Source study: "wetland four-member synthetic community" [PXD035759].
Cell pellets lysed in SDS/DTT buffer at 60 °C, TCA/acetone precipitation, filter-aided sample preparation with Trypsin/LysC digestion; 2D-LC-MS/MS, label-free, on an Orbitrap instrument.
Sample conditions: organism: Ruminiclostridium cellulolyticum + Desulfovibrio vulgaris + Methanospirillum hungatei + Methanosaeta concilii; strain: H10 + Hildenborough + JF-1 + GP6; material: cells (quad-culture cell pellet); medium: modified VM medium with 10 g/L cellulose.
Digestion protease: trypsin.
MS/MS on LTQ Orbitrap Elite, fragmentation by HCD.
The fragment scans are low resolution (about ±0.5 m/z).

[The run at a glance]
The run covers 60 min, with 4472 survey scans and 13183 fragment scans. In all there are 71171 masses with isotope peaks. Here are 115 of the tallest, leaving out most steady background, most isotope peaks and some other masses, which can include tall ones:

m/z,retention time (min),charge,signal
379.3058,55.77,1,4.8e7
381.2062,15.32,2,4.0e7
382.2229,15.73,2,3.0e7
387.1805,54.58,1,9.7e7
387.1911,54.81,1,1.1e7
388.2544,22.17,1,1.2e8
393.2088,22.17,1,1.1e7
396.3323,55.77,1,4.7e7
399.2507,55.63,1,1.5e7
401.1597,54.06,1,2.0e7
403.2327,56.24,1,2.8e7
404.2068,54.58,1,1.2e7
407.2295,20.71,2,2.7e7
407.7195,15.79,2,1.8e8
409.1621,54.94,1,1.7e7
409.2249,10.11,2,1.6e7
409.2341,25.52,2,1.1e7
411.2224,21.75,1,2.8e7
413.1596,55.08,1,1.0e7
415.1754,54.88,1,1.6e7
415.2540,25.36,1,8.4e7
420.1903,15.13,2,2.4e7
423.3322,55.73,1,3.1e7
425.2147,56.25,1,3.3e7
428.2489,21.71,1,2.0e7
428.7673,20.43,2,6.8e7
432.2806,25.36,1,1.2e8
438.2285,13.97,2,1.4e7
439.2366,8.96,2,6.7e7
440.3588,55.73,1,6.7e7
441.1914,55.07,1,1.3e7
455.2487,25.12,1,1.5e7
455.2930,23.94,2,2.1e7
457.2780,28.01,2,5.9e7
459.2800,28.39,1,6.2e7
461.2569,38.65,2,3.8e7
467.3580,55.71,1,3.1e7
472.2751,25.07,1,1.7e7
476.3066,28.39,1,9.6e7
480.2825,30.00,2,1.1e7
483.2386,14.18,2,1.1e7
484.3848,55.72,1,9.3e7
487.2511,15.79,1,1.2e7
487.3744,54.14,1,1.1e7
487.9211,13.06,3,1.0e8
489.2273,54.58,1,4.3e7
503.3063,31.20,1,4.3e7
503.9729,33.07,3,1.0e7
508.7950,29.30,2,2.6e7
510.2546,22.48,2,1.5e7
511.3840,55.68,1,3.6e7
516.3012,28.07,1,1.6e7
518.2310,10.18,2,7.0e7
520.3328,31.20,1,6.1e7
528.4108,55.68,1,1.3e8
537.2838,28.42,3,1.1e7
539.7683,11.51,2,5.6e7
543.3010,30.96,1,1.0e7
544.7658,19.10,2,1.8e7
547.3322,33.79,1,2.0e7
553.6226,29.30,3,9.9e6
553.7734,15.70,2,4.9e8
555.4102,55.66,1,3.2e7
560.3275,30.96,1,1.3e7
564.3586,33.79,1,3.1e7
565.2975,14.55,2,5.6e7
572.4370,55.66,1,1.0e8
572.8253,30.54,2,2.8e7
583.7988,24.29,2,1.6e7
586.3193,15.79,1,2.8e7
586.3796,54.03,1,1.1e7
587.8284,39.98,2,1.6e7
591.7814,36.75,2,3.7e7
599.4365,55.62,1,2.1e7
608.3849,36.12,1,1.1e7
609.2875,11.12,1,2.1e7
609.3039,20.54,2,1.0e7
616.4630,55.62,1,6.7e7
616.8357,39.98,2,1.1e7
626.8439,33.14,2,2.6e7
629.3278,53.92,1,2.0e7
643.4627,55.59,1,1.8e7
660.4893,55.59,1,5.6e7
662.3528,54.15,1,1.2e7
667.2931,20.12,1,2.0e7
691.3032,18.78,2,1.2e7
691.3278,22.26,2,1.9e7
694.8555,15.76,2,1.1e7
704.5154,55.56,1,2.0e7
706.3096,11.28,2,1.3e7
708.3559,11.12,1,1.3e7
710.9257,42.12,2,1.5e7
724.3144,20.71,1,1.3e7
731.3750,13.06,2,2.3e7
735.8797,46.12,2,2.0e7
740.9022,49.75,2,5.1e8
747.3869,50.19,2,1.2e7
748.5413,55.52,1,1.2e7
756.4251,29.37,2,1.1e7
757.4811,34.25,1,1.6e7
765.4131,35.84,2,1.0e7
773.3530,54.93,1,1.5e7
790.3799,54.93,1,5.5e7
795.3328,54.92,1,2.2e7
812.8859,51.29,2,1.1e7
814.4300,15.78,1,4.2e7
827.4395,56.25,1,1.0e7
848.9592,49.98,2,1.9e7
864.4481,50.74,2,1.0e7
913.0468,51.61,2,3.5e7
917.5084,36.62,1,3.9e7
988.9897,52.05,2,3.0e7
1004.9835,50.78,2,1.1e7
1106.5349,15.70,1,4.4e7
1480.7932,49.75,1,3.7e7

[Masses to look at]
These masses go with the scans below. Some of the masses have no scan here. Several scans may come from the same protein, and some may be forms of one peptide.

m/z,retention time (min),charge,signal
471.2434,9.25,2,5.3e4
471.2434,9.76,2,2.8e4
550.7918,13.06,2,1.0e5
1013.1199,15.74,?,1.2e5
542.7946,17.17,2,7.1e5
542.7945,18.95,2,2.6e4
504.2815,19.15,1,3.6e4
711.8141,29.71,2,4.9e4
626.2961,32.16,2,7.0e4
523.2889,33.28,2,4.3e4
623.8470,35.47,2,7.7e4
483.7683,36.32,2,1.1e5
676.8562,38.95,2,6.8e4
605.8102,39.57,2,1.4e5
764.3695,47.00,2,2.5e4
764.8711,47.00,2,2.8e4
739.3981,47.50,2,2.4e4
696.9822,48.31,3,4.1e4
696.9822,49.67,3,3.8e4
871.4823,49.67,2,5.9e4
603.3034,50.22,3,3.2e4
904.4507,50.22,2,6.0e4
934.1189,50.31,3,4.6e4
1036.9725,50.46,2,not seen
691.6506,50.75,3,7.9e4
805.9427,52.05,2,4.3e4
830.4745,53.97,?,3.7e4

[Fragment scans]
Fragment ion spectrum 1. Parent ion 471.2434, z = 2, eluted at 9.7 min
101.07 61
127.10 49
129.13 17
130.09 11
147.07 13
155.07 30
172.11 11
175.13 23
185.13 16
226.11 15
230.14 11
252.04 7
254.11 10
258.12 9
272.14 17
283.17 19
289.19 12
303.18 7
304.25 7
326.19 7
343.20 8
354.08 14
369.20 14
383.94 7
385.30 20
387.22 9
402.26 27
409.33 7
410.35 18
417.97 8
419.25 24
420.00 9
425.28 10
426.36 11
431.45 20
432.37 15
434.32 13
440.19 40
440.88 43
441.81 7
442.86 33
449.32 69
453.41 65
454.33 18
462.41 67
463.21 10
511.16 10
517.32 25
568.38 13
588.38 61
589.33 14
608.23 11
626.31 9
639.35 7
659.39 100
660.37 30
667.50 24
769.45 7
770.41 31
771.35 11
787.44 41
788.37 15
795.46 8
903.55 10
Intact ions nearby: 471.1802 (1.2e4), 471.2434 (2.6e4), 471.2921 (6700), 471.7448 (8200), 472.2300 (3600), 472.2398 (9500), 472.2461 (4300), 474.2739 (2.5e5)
Fragment assignments:
a2	127.10
b2	155.07
y1	175.13
b3	283.17
y2	303.18
a4	326.19
b4	354.08
y3-NH3	385.30
y3	402.26
b5	425.28
y8++	442.86
parent-H2O++	462.41
y4	517.32
y5	588.38
y5 13C	589.33
b7	639.35
y6	659.39
y6 13C	660.37
y7-H2O	769.45
y7-NH3	770.41
y7-NH3 13C	771.35
y7	787.44
y7 13C	788.37
Hits:
1) GPQAAN(deam)VQR, probable
From: Cold-shock DNA-binding domain protein (Ccel_2901, B8I895)

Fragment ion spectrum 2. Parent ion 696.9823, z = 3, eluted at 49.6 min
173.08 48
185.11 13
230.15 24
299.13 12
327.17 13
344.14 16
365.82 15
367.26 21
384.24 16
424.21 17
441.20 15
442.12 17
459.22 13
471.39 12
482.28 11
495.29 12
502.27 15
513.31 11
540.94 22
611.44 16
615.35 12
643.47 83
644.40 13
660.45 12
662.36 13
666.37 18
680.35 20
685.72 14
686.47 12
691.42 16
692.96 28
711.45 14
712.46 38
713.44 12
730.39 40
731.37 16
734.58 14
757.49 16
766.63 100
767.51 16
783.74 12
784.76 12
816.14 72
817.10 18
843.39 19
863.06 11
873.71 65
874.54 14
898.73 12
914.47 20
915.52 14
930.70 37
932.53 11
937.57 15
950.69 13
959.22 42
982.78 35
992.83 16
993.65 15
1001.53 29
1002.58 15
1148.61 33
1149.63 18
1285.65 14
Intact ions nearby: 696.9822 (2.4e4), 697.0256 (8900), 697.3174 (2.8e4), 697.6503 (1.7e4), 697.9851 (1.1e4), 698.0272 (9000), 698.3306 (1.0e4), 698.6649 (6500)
Fragment assignments:
b2	173.08
b3	230.15
b4-NH3	327.17
b4	344.14
y6++	365.82
y3	367.26
b5-H2O	441.20
b5	459.22
b9++	471.39
y4	482.28
y11++	643.47
b13++	680.35
y12++	692.96
y6	730.39
y6 13C	731.37
y13++	766.63
y14++	816.14
y7	843.39
y15++	873.71
y8	914.47
y8 13C	915.52
y16++	930.70
y17++	959.22
y9	1001.53
y9 13C	1002.58
y10	1148.61
y10 13C	1149.63
y11	1285.65
Hits:
1) DGGNDVFVHFSAITM(ox)DGYK, secure
From: Cold-shock DNA-binding domain protein (Ccel_2901, B8I895)

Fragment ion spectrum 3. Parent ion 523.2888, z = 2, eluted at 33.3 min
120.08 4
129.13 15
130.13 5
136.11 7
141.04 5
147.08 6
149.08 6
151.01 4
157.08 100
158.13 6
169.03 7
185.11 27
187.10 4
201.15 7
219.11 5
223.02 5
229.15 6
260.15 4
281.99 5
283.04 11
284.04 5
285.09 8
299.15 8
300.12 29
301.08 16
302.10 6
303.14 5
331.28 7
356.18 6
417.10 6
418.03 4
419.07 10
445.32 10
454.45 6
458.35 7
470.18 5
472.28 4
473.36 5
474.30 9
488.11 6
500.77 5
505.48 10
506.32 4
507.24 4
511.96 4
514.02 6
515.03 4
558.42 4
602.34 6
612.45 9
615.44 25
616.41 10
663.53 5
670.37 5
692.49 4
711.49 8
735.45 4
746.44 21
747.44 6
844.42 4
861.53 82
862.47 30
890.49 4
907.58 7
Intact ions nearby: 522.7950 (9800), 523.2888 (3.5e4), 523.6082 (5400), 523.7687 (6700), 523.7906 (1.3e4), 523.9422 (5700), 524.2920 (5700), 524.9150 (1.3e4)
Fragment assignments:
y1-H2O	129.13
y1	147.08
a2	157.08
b2	185.11
y2	260.15
b3	300.12
y3	331.28
y4	445.32
b5-H2O	470.18
y5	558.42
y6	615.44
y6 13C	616.41
y7	746.44
y7 13C	747.44
y8-NH3	844.42
y8	861.53
y8 13C	862.47
Hits:
1) AIDMGINALK, secure
From: Chemotaxis protein CheA (Ccel_2027, B8I3N0)

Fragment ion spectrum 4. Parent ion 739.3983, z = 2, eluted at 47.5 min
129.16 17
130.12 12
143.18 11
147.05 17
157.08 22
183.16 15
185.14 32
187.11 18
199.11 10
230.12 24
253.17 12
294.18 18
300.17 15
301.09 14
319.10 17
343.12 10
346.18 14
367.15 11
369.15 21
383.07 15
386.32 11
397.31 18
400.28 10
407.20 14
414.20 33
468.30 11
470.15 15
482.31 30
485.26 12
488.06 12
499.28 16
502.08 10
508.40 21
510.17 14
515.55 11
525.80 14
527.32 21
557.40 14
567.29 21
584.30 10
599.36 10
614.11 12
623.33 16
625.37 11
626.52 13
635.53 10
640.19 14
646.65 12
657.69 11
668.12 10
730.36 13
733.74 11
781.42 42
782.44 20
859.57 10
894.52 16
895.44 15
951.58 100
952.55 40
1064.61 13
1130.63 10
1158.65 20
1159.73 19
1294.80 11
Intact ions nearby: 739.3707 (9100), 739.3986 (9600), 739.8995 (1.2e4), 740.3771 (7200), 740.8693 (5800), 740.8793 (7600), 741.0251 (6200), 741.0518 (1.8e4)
Fragment assignments:
y1-H2O	129.16
y1	147.05
a2	157.08
b2	185.14
y2	294.18
b3	300.17
a4	386.32
y3	407.20
b4	414.20
a5	499.28
y4	508.40
b5-NH3	510.17
b5	527.32
b6-NH3	567.29
b6	584.30
y5	623.33
parent-H2O++	730.36
y7	781.42
y7 13C	782.44
y8	894.52
y9	951.58
y9 13C	952.55
y10	1064.61
Hits:
1) LADNIGISADTLFK, secure
From: Transcriptional regulator, XRE family (Ccel_3317, B8I150)

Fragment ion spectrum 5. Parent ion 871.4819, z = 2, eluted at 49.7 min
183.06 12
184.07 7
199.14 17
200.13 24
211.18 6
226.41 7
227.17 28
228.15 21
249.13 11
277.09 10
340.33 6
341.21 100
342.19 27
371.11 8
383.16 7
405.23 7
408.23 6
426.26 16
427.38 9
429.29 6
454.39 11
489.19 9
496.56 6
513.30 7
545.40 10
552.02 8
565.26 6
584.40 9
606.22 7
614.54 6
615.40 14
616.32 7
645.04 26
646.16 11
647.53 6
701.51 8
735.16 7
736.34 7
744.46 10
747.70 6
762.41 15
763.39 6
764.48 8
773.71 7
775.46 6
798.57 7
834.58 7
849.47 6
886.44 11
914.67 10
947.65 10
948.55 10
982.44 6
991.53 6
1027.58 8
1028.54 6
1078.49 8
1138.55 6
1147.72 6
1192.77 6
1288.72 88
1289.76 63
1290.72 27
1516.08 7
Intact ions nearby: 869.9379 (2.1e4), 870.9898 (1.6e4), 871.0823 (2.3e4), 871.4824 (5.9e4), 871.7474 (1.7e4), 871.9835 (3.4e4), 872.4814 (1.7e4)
Fragment assignments:
a2	199.14
b2	227.17
b3	341.21
a4	426.26
b4	454.39
y5	545.40
y12++	645.04
b6-NH3	647.53
y13++	701.51
y7	775.46
y8-H2O	886.44
y9	991.53
y12	1288.72
y12 13C	1289.76
Hits:
1) ILNIPLSSEETGLLN(deam)K, probable
From: L-lactate dehydrogenase (ldh, B8I648)

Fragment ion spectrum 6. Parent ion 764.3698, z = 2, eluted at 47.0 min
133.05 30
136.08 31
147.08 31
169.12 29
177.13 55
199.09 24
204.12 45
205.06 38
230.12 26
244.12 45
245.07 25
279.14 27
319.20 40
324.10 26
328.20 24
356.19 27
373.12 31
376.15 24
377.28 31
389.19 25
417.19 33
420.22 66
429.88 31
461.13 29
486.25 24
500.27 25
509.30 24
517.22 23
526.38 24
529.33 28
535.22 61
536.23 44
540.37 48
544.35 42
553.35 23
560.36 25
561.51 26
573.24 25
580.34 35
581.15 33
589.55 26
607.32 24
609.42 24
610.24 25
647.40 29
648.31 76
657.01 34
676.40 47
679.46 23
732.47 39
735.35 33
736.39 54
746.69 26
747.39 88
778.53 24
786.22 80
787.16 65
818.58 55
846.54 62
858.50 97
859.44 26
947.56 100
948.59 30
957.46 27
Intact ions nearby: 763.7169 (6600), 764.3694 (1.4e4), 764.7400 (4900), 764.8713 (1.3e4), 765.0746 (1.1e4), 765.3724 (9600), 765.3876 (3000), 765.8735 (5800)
Fragment assignments:
y1	147.08
a2	177.13
y2	204.12
y3	319.20
b4-NH3	417.19
y4	420.22
y5-H2O	517.22
y5	535.22
y6	648.31
y7	747.39
y8	846.54
y9	947.56
y9 13C	948.59
Hits:
1) GFDNFTVVLDTDGK, secure
From: RNA-binding protein Hfq (hfq, B8I2Q2)

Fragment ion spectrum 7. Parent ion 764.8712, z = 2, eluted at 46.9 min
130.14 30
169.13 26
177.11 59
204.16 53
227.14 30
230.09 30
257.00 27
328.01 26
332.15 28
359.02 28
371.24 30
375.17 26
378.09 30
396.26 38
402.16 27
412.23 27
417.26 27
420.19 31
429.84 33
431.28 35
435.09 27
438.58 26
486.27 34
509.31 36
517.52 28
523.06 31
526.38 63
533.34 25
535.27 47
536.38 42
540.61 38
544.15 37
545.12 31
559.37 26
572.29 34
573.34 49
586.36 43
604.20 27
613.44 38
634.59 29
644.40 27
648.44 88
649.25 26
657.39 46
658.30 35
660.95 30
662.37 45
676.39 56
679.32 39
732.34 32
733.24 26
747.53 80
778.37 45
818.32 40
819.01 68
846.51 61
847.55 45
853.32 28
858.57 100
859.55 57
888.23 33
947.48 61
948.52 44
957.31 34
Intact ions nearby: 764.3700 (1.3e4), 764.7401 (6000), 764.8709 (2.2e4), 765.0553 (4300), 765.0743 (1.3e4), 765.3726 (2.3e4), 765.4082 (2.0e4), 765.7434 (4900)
Fragment assignments:
a2	177.11
y2	204.16
y4-H2O	402.16
b4-NH3	417.26
y4	420.19
y5	535.27
y6	648.44
y6 13C	649.25
y12++	662.37
y7	747.53
y8	846.51
y9	947.48
y9 13C	948.52
Hits:
1) GFDNFTVVLDTDGK picked at isotope +1, secure
From: RNA-binding protein Hfq (hfq, B8I2Q2)

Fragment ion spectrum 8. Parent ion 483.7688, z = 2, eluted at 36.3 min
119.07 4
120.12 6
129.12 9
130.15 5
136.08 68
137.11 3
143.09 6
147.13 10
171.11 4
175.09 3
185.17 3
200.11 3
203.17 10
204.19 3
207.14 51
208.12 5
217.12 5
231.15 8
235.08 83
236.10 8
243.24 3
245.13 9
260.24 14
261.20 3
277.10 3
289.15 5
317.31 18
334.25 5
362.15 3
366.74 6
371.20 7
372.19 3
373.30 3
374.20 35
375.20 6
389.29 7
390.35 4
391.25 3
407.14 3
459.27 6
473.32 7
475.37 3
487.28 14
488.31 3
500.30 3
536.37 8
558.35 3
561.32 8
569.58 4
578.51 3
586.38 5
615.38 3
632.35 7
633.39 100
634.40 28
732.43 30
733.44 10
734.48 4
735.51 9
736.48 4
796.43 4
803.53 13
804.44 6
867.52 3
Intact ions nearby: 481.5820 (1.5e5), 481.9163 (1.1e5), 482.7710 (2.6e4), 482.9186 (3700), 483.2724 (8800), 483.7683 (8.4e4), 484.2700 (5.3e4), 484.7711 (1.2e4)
Fragment assignments:
imm F	120.12
y1-H2O	129.12
y1	147.13
a2	207.14
b2-H2O	217.12
b2	235.08
y2-NH3	243.24
y2	260.24
y5++	317.31
b3	334.25
y6++	366.74
y3	389.29
y4	536.37
b5-NH3	561.32
y5-H2O	615.38
y5	633.39
y5 13C	634.40
y6	732.43
y6 13C	733.44
y7	803.53
y7 13C	804.44
Hits:
1) YAVPFEIK, secure
From: Division initiation protein (Ccel_0569, B8I726)

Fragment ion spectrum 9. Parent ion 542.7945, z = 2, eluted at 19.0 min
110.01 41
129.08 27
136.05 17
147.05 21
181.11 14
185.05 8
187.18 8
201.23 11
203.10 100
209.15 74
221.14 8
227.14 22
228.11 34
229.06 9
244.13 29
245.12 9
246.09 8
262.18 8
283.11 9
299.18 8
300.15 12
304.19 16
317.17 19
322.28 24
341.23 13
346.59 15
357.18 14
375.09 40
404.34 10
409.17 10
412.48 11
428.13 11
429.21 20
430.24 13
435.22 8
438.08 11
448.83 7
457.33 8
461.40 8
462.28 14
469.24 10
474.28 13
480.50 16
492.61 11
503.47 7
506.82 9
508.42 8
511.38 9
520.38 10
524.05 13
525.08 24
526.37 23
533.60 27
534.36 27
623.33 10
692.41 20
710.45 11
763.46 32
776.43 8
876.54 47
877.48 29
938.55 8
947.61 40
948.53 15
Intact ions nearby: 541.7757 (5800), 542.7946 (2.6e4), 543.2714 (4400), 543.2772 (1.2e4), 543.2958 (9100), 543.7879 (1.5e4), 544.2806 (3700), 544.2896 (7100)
Fragment assignments:
y1	147.05
a2	181.11
b2	209.15
b3-H2O	304.19
b3	322.28
y3	375.09
b4	409.17
y4	462.28
y9++	474.28
b6	623.33
b7-H2O	692.41
b7	710.45
y7	763.46
y8	876.54
y8 13C	877.48
b9	938.55
y9	947.61
y9 13C	948.53
Hits:
1) HAISTISPMK, secure
From: RNA-binding protein Hfq (hfq, B8I2Q2)

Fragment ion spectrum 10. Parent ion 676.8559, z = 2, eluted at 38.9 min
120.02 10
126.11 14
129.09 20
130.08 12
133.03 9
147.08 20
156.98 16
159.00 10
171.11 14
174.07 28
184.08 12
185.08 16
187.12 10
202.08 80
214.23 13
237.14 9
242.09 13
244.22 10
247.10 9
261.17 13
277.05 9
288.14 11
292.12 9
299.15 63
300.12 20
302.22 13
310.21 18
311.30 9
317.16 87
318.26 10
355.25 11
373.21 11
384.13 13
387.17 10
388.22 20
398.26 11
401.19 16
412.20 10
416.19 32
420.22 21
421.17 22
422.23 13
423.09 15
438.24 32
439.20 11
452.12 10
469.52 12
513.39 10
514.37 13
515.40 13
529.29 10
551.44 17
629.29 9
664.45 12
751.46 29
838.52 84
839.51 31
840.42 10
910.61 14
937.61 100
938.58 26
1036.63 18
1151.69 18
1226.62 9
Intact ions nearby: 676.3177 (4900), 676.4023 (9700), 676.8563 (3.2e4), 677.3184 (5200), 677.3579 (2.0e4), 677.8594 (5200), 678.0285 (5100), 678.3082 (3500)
Fragment assignments:
y1-H2O	129.09
y1	147.08
a2	174.07
b2-H2O	184.08
b2-NH3	185.08
b2	202.08
y2-H2O	292.12
b3-H2O	299.15
y2	310.21
b3	317.16
a4	388.22
b4-H2O	398.26
b4	416.19
y3-H2O	420.22
y3	438.24
y3 13C	439.20
y8++	469.52
y4	551.44
y5	664.45
y6	751.46
y7	838.52
y7 13C	839.51
y8	937.61
y8 13C	938.58
y9	1036.63
y10	1151.69
Hits:
1) NSDVVSSLIQYK, secure
From: Division initiation protein (Ccel_0569, B8I726)

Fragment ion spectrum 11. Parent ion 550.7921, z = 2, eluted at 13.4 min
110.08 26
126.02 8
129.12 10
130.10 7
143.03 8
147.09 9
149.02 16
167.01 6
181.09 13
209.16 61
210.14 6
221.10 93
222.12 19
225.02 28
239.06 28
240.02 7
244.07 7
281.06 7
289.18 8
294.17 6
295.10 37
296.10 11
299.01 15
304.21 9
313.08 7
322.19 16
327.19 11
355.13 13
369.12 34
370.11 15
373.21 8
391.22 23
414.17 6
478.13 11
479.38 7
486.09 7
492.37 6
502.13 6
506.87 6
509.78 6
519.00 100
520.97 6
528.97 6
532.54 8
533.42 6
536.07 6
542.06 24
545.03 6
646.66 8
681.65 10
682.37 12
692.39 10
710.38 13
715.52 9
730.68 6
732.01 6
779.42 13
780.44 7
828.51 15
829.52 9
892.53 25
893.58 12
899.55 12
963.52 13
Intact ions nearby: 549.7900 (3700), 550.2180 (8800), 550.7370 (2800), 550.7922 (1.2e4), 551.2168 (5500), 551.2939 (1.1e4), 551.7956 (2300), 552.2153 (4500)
Relative to scan 9, the neutral mass is about 16.00 Da heavier. Recurring here: that scan's b2, b3, b7 and y1. Moved by the same mass: scan 9's y4 to 478.13, y7 to 779.42, y8 to 892.53, y9 to 963.52.
Fragment assignments:
y1-H2O	129.12
y1	147.09
a2	181.09
b2	209.16
b3-H2O	304.21
b3	322.19
y3-H2O	373.21
y3 or b4-H2O	391.22
y4	478.13
b5-H2O	492.37
parent-H2O++	542.06
a7	682.37
y6	692.39
b7	710.38
y7	779.42
y7 13C	780.44
y8	892.53
y8 13C	893.58
y9	963.52
Hits:
1) HAISTISPM(ox)K, secure
From: RNA-binding protein Hfq (hfq, B8I2Q2)

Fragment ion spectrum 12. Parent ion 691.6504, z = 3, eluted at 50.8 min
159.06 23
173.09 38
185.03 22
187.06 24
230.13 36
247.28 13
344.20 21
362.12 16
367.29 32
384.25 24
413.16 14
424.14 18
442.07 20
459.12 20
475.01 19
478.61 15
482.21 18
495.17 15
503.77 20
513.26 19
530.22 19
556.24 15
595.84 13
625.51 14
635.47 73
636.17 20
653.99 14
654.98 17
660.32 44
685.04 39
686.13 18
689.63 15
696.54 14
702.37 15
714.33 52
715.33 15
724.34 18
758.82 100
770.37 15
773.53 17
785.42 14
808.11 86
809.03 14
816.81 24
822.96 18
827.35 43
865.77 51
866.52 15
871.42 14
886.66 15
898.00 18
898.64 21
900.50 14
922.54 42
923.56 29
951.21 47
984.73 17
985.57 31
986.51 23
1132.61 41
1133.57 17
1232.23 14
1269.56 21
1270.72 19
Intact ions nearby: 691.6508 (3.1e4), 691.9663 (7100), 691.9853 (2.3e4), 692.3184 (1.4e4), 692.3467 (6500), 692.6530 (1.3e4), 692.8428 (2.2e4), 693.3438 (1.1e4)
Against scan 2, the neutral mass is about 16.00 Da lighter. Recurring here: that scan's b2, b3, b4, b5, y3 and y4. Shifted by that mass: scan 2's y6 to 714.33, y7 to 827.35, y8 to 898.64, y9 to 985.57, y10 to 1132.61.
Fragment assignments:
b2	173.09
b3	230.13
b4	344.20
y3	367.29
y11+++	424.14
b5	459.12
y4	482.21
y11++	635.47
y12++	685.04
y6	714.33
y6 13C	715.33
y13++	758.82
y14++	808.11
y7	827.35
y15++	865.77
y8	898.64
y16++	922.54
y17++	951.21
y9	985.57
y9 13C	986.51
y10	1132.61
y10 13C	1133.57
y11	1269.56
y11 13C	1270.72
Hits:
1) DGGNDVFVHFSAITMDGYK, secure
From: Cold-shock DNA-binding domain protein (Ccel_2901, B8I895)

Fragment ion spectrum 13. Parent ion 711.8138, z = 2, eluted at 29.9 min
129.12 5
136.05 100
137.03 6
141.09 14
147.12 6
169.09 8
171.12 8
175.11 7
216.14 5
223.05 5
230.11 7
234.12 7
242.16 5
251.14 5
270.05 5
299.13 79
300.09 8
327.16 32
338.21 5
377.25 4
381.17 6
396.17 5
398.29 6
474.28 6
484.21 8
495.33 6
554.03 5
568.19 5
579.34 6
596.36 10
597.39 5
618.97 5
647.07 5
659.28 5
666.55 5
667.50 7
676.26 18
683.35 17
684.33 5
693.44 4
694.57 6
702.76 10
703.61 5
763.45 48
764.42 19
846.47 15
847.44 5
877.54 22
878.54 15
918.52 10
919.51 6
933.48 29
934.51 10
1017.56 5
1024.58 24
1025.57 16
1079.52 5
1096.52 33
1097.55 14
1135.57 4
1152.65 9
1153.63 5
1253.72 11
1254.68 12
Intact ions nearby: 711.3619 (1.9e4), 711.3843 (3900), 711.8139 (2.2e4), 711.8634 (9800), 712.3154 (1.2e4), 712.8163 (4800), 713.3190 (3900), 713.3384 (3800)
Fragment assignments:
y1-H2O	129.12
y1	147.12
y2-H2O	216.14
y2	234.12
a2	299.13
b2	327.16
y3	381.17
y4	495.33
y5-NH3	579.34
y5	596.36
y6	683.35
y6 13C	684.33
parent-H2O++	702.76
y7	846.47
y7 13C	847.44
y8	933.48
y8 13C	934.51
b8-H2O	1024.58
b8-H2O 13C	1025.57
y9-NH3	1079.52
y9	1096.52
y9 13C	1097.55
Hits:
1) YYYSYSTNFSK, secure
From: cellulase (Ccel_1229, B8I0L0)

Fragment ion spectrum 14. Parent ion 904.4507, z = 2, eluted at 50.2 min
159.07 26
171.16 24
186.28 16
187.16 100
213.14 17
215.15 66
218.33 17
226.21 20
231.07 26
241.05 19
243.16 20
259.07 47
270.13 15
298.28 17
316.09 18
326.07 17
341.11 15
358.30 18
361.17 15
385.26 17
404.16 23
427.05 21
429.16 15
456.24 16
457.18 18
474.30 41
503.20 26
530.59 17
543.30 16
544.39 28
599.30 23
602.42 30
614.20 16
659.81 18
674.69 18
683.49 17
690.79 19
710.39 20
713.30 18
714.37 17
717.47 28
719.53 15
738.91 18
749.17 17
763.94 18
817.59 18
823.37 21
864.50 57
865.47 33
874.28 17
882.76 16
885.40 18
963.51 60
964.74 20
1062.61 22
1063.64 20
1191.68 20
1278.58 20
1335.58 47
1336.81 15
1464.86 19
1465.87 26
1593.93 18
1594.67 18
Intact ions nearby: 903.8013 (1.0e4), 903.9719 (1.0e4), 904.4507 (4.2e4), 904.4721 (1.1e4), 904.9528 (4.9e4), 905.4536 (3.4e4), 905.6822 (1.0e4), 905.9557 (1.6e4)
Fragment assignments:
a2	187.16
b2	215.15
y2	218.33
a3	316.09
b3-H2O	326.07
y4	404.16
y5	503.20
b6-H2O	599.30
y6	602.42
y7	717.47
y8	864.50
y8 13C	865.47
y9	963.51
y10	1062.61
y11	1191.68
y12	1278.58
y13	1335.58
y14	1464.86
y15	1593.93
Hits:
1) TLEEGSEVVFDVVEGAK, secure
From: Cold-shock DNA-binding domain protein (Ccel_2901, B8I895)

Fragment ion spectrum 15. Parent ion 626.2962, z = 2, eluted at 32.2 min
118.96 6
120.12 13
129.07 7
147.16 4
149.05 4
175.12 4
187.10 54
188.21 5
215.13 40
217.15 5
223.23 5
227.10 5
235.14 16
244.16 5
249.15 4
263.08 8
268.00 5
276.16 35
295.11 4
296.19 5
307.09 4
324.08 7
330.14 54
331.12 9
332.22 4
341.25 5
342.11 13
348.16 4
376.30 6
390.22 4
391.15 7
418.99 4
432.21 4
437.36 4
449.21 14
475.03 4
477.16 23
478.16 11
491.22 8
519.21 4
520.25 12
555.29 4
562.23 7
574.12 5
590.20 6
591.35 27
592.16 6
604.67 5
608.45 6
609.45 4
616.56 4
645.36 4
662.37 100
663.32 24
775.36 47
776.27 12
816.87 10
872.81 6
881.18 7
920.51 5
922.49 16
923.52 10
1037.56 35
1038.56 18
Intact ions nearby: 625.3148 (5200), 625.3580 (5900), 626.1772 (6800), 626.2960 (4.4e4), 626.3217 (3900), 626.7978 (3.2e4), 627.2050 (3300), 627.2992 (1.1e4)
Fragment assignments:
imm F	120.12
y1	175.12
a2	187.10
b2	215.13
y2	276.16
y5++	296.19
b3	330.14
y3	391.15
a4	449.21
b4	477.16
y4	520.25
b5	590.20
y5	591.35
y5 13C	592.16
y6-NH3	645.36
y6	662.37
y6 13C	663.32
y7	775.36
y7 13C	776.27
y8	922.49
y8 13C	923.52
y9	1037.56
y9 13C	1038.56
Hits:
1) DVDFIAAEDTR, secure
From: Ribosomal RNA small subunit methyltransferase I (rsmI, B8I4J7)

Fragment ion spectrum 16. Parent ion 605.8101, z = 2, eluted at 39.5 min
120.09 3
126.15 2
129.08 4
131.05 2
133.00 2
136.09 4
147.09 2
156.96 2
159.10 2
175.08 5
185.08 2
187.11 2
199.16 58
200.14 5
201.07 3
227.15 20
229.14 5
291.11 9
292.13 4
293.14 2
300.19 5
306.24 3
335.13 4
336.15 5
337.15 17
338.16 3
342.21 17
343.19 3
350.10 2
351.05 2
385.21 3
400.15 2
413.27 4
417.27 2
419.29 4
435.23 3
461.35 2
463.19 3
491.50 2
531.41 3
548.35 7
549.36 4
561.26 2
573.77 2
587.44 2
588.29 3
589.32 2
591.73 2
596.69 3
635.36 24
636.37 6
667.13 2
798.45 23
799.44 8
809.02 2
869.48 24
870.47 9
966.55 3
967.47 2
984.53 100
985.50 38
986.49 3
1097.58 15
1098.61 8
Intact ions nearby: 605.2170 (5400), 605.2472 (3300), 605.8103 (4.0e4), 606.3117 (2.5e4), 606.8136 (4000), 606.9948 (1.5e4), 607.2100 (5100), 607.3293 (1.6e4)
Fragment assignments:
imm Y	136.09
y1	175.08
a2	199.16
b2	227.15
y2	306.24
b3	342.21
a4	385.21
b4	413.27
y3	419.29
y7++	435.23
y4	548.35
y5	635.36
y5 13C	636.37
y6	798.45
y6 13C	799.44
y7	869.48
y7 13C	870.47
y8-H2O	966.55
y8	984.53
y8 13C	985.50
y9	1097.58
y9 13C	1098.61
Hits:
1) ILDAYSEIMR, secure
From: Flagellar hook-basal body complex protein FliE (fliE, B8I3Q5)

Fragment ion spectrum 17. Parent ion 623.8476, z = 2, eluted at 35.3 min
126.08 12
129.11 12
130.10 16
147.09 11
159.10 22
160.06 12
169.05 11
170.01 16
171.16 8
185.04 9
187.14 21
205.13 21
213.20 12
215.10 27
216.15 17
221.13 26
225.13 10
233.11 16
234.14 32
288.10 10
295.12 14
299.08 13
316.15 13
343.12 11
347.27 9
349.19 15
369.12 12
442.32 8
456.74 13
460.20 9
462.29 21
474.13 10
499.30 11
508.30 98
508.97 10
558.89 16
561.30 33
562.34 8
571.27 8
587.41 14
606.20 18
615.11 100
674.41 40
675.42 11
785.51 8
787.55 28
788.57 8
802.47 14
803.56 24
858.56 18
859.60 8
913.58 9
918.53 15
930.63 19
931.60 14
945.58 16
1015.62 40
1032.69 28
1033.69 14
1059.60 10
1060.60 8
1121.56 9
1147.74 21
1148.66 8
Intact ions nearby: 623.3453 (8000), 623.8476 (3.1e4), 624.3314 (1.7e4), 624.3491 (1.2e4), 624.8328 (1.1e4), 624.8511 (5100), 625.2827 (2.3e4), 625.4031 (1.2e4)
Fragment assignments:
y1-H2O	129.11
y1-NH3	130.10
y1	147.09
a2	187.14
b2	215.10
y2	234.14
y3	349.19
b5-H2O	442.32
b5	460.20
y4	462.29
y5	561.30
y5 13C	562.34
parent-H2O++	615.11
y6	674.41
y6 13C	675.42
b8	785.51
y7	787.55
y7 13C	788.57
y8	858.56
y8 13C	859.60
y9	945.58
y10-NH3	1015.62
y10	1032.69
y10 13C	1033.69
y11	1147.74
y11 13C	1148.66
Hits:
1) VDSSALLVIDSK, secure
From: Large ribosomal subunit protein uL4 (rplD, B8I7Y0)

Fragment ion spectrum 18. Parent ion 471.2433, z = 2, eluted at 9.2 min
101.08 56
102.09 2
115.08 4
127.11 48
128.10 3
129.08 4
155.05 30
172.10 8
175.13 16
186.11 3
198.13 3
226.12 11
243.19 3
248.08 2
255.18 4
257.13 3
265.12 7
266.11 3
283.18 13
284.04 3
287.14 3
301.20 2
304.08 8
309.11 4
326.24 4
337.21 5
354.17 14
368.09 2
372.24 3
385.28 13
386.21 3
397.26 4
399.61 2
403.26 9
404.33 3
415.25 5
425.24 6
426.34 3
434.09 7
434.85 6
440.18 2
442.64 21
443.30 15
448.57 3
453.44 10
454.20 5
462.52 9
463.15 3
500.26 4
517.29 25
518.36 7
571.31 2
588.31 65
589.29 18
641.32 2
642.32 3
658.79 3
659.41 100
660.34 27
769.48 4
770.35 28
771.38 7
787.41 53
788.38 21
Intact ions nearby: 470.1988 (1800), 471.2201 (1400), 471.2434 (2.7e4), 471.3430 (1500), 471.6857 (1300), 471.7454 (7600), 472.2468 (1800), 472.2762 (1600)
The same precursor as scan 1. A modification may sit on another residue here, which would move the fragments between the two sites. Shared peaks include that scan's b4, b5, y1, y4, y5, y6, y7 and y8++.
Fragment assignments:
a2	127.11
b2	155.05
y1	175.13
a3	255.18
b3-H2O	265.12
b3	283.18
y2-NH3	287.14
y2	304.08
a4	326.24
b4-NH3	337.21
b4	354.17
y3-H2O	385.28
a5	397.26
y3	403.26
y3 13C	404.33
b5	425.24
y8++	442.64
parent-H2O++	462.52
y4-NH3	500.26
y4	517.29
y4 13C	518.36
y5-NH3	571.31
y5	588.31
y5 13C	589.29
y6-H2O	641.32
y6-NH3	642.32
y6	659.41
y6 13C	660.34
y7-NH3	770.35
y7-NH3 13C	771.38
y7	787.41
y7 13C	788.38
Hits:
1) GPQAANVQ(deam)R, secure
From: Cold-shock DNA-binding domain protein (Ccel_2901, B8I895)

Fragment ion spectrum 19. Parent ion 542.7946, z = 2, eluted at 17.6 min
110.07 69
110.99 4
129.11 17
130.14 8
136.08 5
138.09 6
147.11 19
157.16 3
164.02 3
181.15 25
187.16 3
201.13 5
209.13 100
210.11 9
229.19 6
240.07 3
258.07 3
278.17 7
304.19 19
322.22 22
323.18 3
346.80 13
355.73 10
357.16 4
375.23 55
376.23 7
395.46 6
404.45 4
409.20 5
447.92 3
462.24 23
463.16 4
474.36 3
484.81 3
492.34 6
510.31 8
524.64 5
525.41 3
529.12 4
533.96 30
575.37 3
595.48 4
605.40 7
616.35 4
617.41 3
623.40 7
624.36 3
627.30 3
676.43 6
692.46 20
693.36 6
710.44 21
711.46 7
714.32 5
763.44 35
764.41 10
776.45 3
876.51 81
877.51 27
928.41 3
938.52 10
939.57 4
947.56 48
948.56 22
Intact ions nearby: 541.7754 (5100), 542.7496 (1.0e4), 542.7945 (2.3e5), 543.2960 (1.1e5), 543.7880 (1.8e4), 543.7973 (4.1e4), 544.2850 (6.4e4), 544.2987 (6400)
The same precursor as scan 9. Shared peaks include scan 9's b9, y1, y3, y4, y7, y8, y9 and y9++.
Fragment assignments:
y1-H2O	129.11
y1	147.11
a2	181.15
b2	209.13
y2	278.17
b3-H2O	304.19
b3	322.22
b7++	355.73
y3-H2O	357.16
y3	375.23
y3 13C	376.23
b4	409.20
y4	462.24
y4 13C	463.16
y9++	474.36
b5-H2O	492.34
b5	510.31
parent-H2O++	533.96
y5	575.37
b6-H2O	605.40
b6	623.40
b6 13C	624.36
y6	676.43
b7-H2O	692.46
b7-H2O 13C	693.36
b7	710.44
b7 13C	711.46
y7	763.44
y7 13C	764.41
y8	876.51
y8 13C	877.51
b9	938.52
b9 13C	939.57
y9	947.56
y9 13C	948.56
Hits:
1) HAISTISPMK, secure
From: RNA-binding protein Hfq (hfq, B8I2Q2)

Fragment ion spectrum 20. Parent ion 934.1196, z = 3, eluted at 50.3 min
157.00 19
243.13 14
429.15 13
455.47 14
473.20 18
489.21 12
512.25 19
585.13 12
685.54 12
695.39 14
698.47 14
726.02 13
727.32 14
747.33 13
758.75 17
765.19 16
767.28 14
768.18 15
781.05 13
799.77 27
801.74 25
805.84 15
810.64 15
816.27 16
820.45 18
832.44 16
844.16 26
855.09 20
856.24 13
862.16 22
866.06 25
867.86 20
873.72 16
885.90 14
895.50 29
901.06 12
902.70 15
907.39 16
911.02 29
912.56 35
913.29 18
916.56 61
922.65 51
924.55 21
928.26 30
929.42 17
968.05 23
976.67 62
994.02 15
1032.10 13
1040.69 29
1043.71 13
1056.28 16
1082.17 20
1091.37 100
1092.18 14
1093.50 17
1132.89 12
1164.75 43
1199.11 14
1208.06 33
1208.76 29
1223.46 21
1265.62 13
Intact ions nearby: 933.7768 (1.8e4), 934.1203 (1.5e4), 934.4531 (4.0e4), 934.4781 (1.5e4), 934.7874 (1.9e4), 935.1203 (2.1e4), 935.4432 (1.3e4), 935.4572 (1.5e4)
Fragment assignments:
b5	473.20
y12++	698.47
y21+++	805.84
b15++	816.27
y15++	855.09
y16++	912.56
parent-H2O+++	928.26
y17++	976.67
y18++	1040.69
y19++	1091.37
y20++	1164.75
y21++	1208.06
y11-NH3 or y22++	1265.62
Hits:
1) EAANSM(ox)TQQDAIELLFRPSFSTAEK, secure
From: Chemotaxis protein CheA (Ccel_2027, B8I3N0)

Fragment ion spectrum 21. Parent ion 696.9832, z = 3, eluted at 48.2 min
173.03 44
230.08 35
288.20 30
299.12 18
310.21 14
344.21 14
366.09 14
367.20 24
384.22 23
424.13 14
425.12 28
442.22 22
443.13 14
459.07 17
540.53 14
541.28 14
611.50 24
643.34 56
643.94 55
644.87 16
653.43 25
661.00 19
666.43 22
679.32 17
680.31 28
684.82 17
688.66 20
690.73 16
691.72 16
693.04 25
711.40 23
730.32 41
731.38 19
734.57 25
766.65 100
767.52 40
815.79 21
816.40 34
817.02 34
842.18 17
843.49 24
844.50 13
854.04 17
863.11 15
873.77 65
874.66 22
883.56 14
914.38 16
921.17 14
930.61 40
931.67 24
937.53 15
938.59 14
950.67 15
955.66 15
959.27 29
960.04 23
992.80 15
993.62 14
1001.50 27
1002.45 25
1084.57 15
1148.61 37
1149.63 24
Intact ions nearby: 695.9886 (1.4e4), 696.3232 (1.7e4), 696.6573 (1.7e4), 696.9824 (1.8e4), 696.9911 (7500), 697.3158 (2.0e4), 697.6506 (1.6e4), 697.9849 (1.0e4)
The same precursor as scan 2. Shared peaks include that scan's y10, y11++, y12++, y13++, y14++, y15++, y16++ and y17++.
Fragment assignments:
b2	173.03
b3	230.08
y2	310.21
b4	344.21
y3	367.20
b5	459.07
y11++	643.34
b13++	680.31
y12++	693.04
y6	730.32
y6 13C	731.38
y13++	766.65
y14++	816.40
y7	843.49
y7 13C	844.50
y15++	873.77
y8	914.38
y16++	930.61
y17++	959.27
y9	1001.50
y10	1148.61
y10 13C	1149.63
Hits:
1) DGGNDVFVHFSAITM(ox)DGYK, secure
From: Cold-shock DNA-binding domain protein (Ccel_2901, B8I895)

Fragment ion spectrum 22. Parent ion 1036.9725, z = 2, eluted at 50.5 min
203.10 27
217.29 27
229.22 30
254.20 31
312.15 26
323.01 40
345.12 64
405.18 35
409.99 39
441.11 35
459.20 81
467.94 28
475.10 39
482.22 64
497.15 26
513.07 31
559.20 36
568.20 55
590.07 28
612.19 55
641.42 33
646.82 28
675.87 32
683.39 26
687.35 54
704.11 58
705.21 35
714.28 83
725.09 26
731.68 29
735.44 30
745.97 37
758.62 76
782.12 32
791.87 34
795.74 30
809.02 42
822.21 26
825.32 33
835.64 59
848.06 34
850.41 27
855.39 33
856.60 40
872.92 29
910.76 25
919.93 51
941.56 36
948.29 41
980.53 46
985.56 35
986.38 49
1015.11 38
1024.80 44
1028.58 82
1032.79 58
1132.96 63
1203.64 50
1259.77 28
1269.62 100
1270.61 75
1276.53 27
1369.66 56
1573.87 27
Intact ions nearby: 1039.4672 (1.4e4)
Same neutral mass as scan 12, at another charge and at about the same time. The peaks in common include that scan's b5, y4, y6, y9, y11 and y13++.
Fragment assignments:
b5-H2O	441.11
b5	459.20
y4	482.22
b7-H2O	687.35
y6	714.28
y13++	758.62
b9	941.56
y9	985.56
y11	1269.62
y11 13C	1270.61
b15-H2O	1573.87
Hits:
1) DGGNDVFVHFSAITMDGYK, probable
From: Cold-shock DNA-binding domain protein (Ccel_2901, B8I895)

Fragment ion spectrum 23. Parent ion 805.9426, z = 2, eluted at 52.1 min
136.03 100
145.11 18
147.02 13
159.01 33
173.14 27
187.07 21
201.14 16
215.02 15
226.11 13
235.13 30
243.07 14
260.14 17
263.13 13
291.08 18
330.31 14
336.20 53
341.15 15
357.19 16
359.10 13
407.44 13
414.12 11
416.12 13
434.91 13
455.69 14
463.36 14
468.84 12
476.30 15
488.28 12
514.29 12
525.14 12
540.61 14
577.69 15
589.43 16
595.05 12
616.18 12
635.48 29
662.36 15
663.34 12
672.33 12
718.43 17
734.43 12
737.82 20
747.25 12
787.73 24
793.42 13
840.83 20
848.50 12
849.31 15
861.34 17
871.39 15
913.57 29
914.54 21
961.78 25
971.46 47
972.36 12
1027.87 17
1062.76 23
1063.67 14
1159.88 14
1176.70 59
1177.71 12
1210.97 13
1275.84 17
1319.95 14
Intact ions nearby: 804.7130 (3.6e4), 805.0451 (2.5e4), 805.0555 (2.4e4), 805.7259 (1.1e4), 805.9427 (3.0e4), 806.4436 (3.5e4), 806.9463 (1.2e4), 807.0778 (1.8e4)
Fragment assignments:
imm Y	136.03
a2	145.11
b2	173.14
y2	260.14
b3	336.20
y4	488.28
y5	635.48
y6	734.43
y7	848.50
y8	961.78
y9	1062.76
y9 13C	1063.67
y10	1176.70
y10 13C	1177.71
y11	1275.84
Hits:
1) TAYVNTLNVFDILK, secure
From: Large ribosomal subunit protein uL4 (rplD, B8I7Y0)

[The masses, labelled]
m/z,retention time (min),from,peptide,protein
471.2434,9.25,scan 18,GPQAANVQ(deam)R,Cold-shock DNA-binding domain protein (B8I895)
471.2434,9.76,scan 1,GPQAAN(deam)VQR,Cold-shock DNA-binding domain protein (B8I895)
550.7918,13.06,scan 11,HAISTISPM(ox)K,hfq
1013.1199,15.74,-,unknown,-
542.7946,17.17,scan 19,HAISTISPMK,hfq
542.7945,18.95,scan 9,HAISTISPMK,hfq
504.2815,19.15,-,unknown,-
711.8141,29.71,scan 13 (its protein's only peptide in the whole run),YYYSYSTNFSK,cellulase (B8I0L0) (rests on one peptide)
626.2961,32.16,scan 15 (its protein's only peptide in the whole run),DVDFIAAEDTR,rsmI (rests on one peptide)
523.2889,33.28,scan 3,AIDMGINALK,Chemotaxis protein CheA (B8I3N0)
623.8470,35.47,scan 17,VDSSALLVIDSK,rplD
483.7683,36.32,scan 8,YAVPFEIK,Division initiation protein (B8I726)
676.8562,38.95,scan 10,NSDVVSSLIQYK,Division initiation protein (B8I726)
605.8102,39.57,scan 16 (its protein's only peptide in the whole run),ILDAYSEIMR,fliE (rests on one peptide)
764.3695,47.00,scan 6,GFDNFTVVLDTDGK,hfq
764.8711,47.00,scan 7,GFDNFTVVLDTDGK picked at isotope +1,hfq
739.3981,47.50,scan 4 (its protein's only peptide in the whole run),LADNIGISADTLFK,"Transcriptional regulator, XRE family (B8I150) (rests on one peptide)"
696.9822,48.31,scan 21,DGGNDVFVHFSAITM(ox)DGYK,Cold-shock DNA-binding domain protein (B8I895)
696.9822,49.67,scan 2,DGGNDVFVHFSAITM(ox)DGYK,Cold-shock DNA-binding domain protein (B8I895)
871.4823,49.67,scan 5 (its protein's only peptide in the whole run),ILNIPLSSEETGLLN(deam)K,ldh (rests on one peptide)
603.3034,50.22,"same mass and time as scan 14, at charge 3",TLEEGSEVVFDVVEGAK,Cold-shock DNA-binding domain protein (B8I895)
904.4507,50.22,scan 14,TLEEGSEVVFDVVEGAK,Cold-shock DNA-binding domain protein (B8I895)
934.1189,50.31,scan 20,EAANSM(ox)TQQDAIELLFRPSFSTAEK,Chemotaxis protein CheA (B8I3N0)
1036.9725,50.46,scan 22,DGGNDVFVHFSAITMDGYK,Cold-shock DNA-binding domain protein (B8I895)
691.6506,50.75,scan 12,DGGNDVFVHFSAITMDGYK,Cold-shock DNA-binding domain protein (B8I895)
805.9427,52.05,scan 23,TAYVNTLNVFDILK,rplD
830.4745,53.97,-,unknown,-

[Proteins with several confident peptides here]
- Scans 1, 2, 12, 14, 18, 21 and 22: 3 peptides of Cold-shock DNA-binding domain protein (Ccel_2901, B8I895). These scans cover residues 21-65 of its 66 residues.
- Scans 3 and 20: 2 peptides of Chemotaxis protein CheA (Ccel_2027, B8I3N0). These scans cover residues 170-179 and 490-514 of its 691 residues.
- Scans 6, 7, 9, 11 and 19: 2 peptides of RNA-binding protein Hfq (hfq, B8I2Q2). These scans cover residues 39-52 and 59-68 of its 80 residues.
- Scans 8 and 10: 2 peptides of Division initiation protein (Ccel_0569, B8I726). These scans cover residues 173-180 and 194-205 of its 243 residues.
- Scans 17 and 23: 2 peptides of Large ribosomal subunit protein uL4 (rplD, B8I7Y0). These scans cover residues 148-159 and 175-188 of its 207 residues.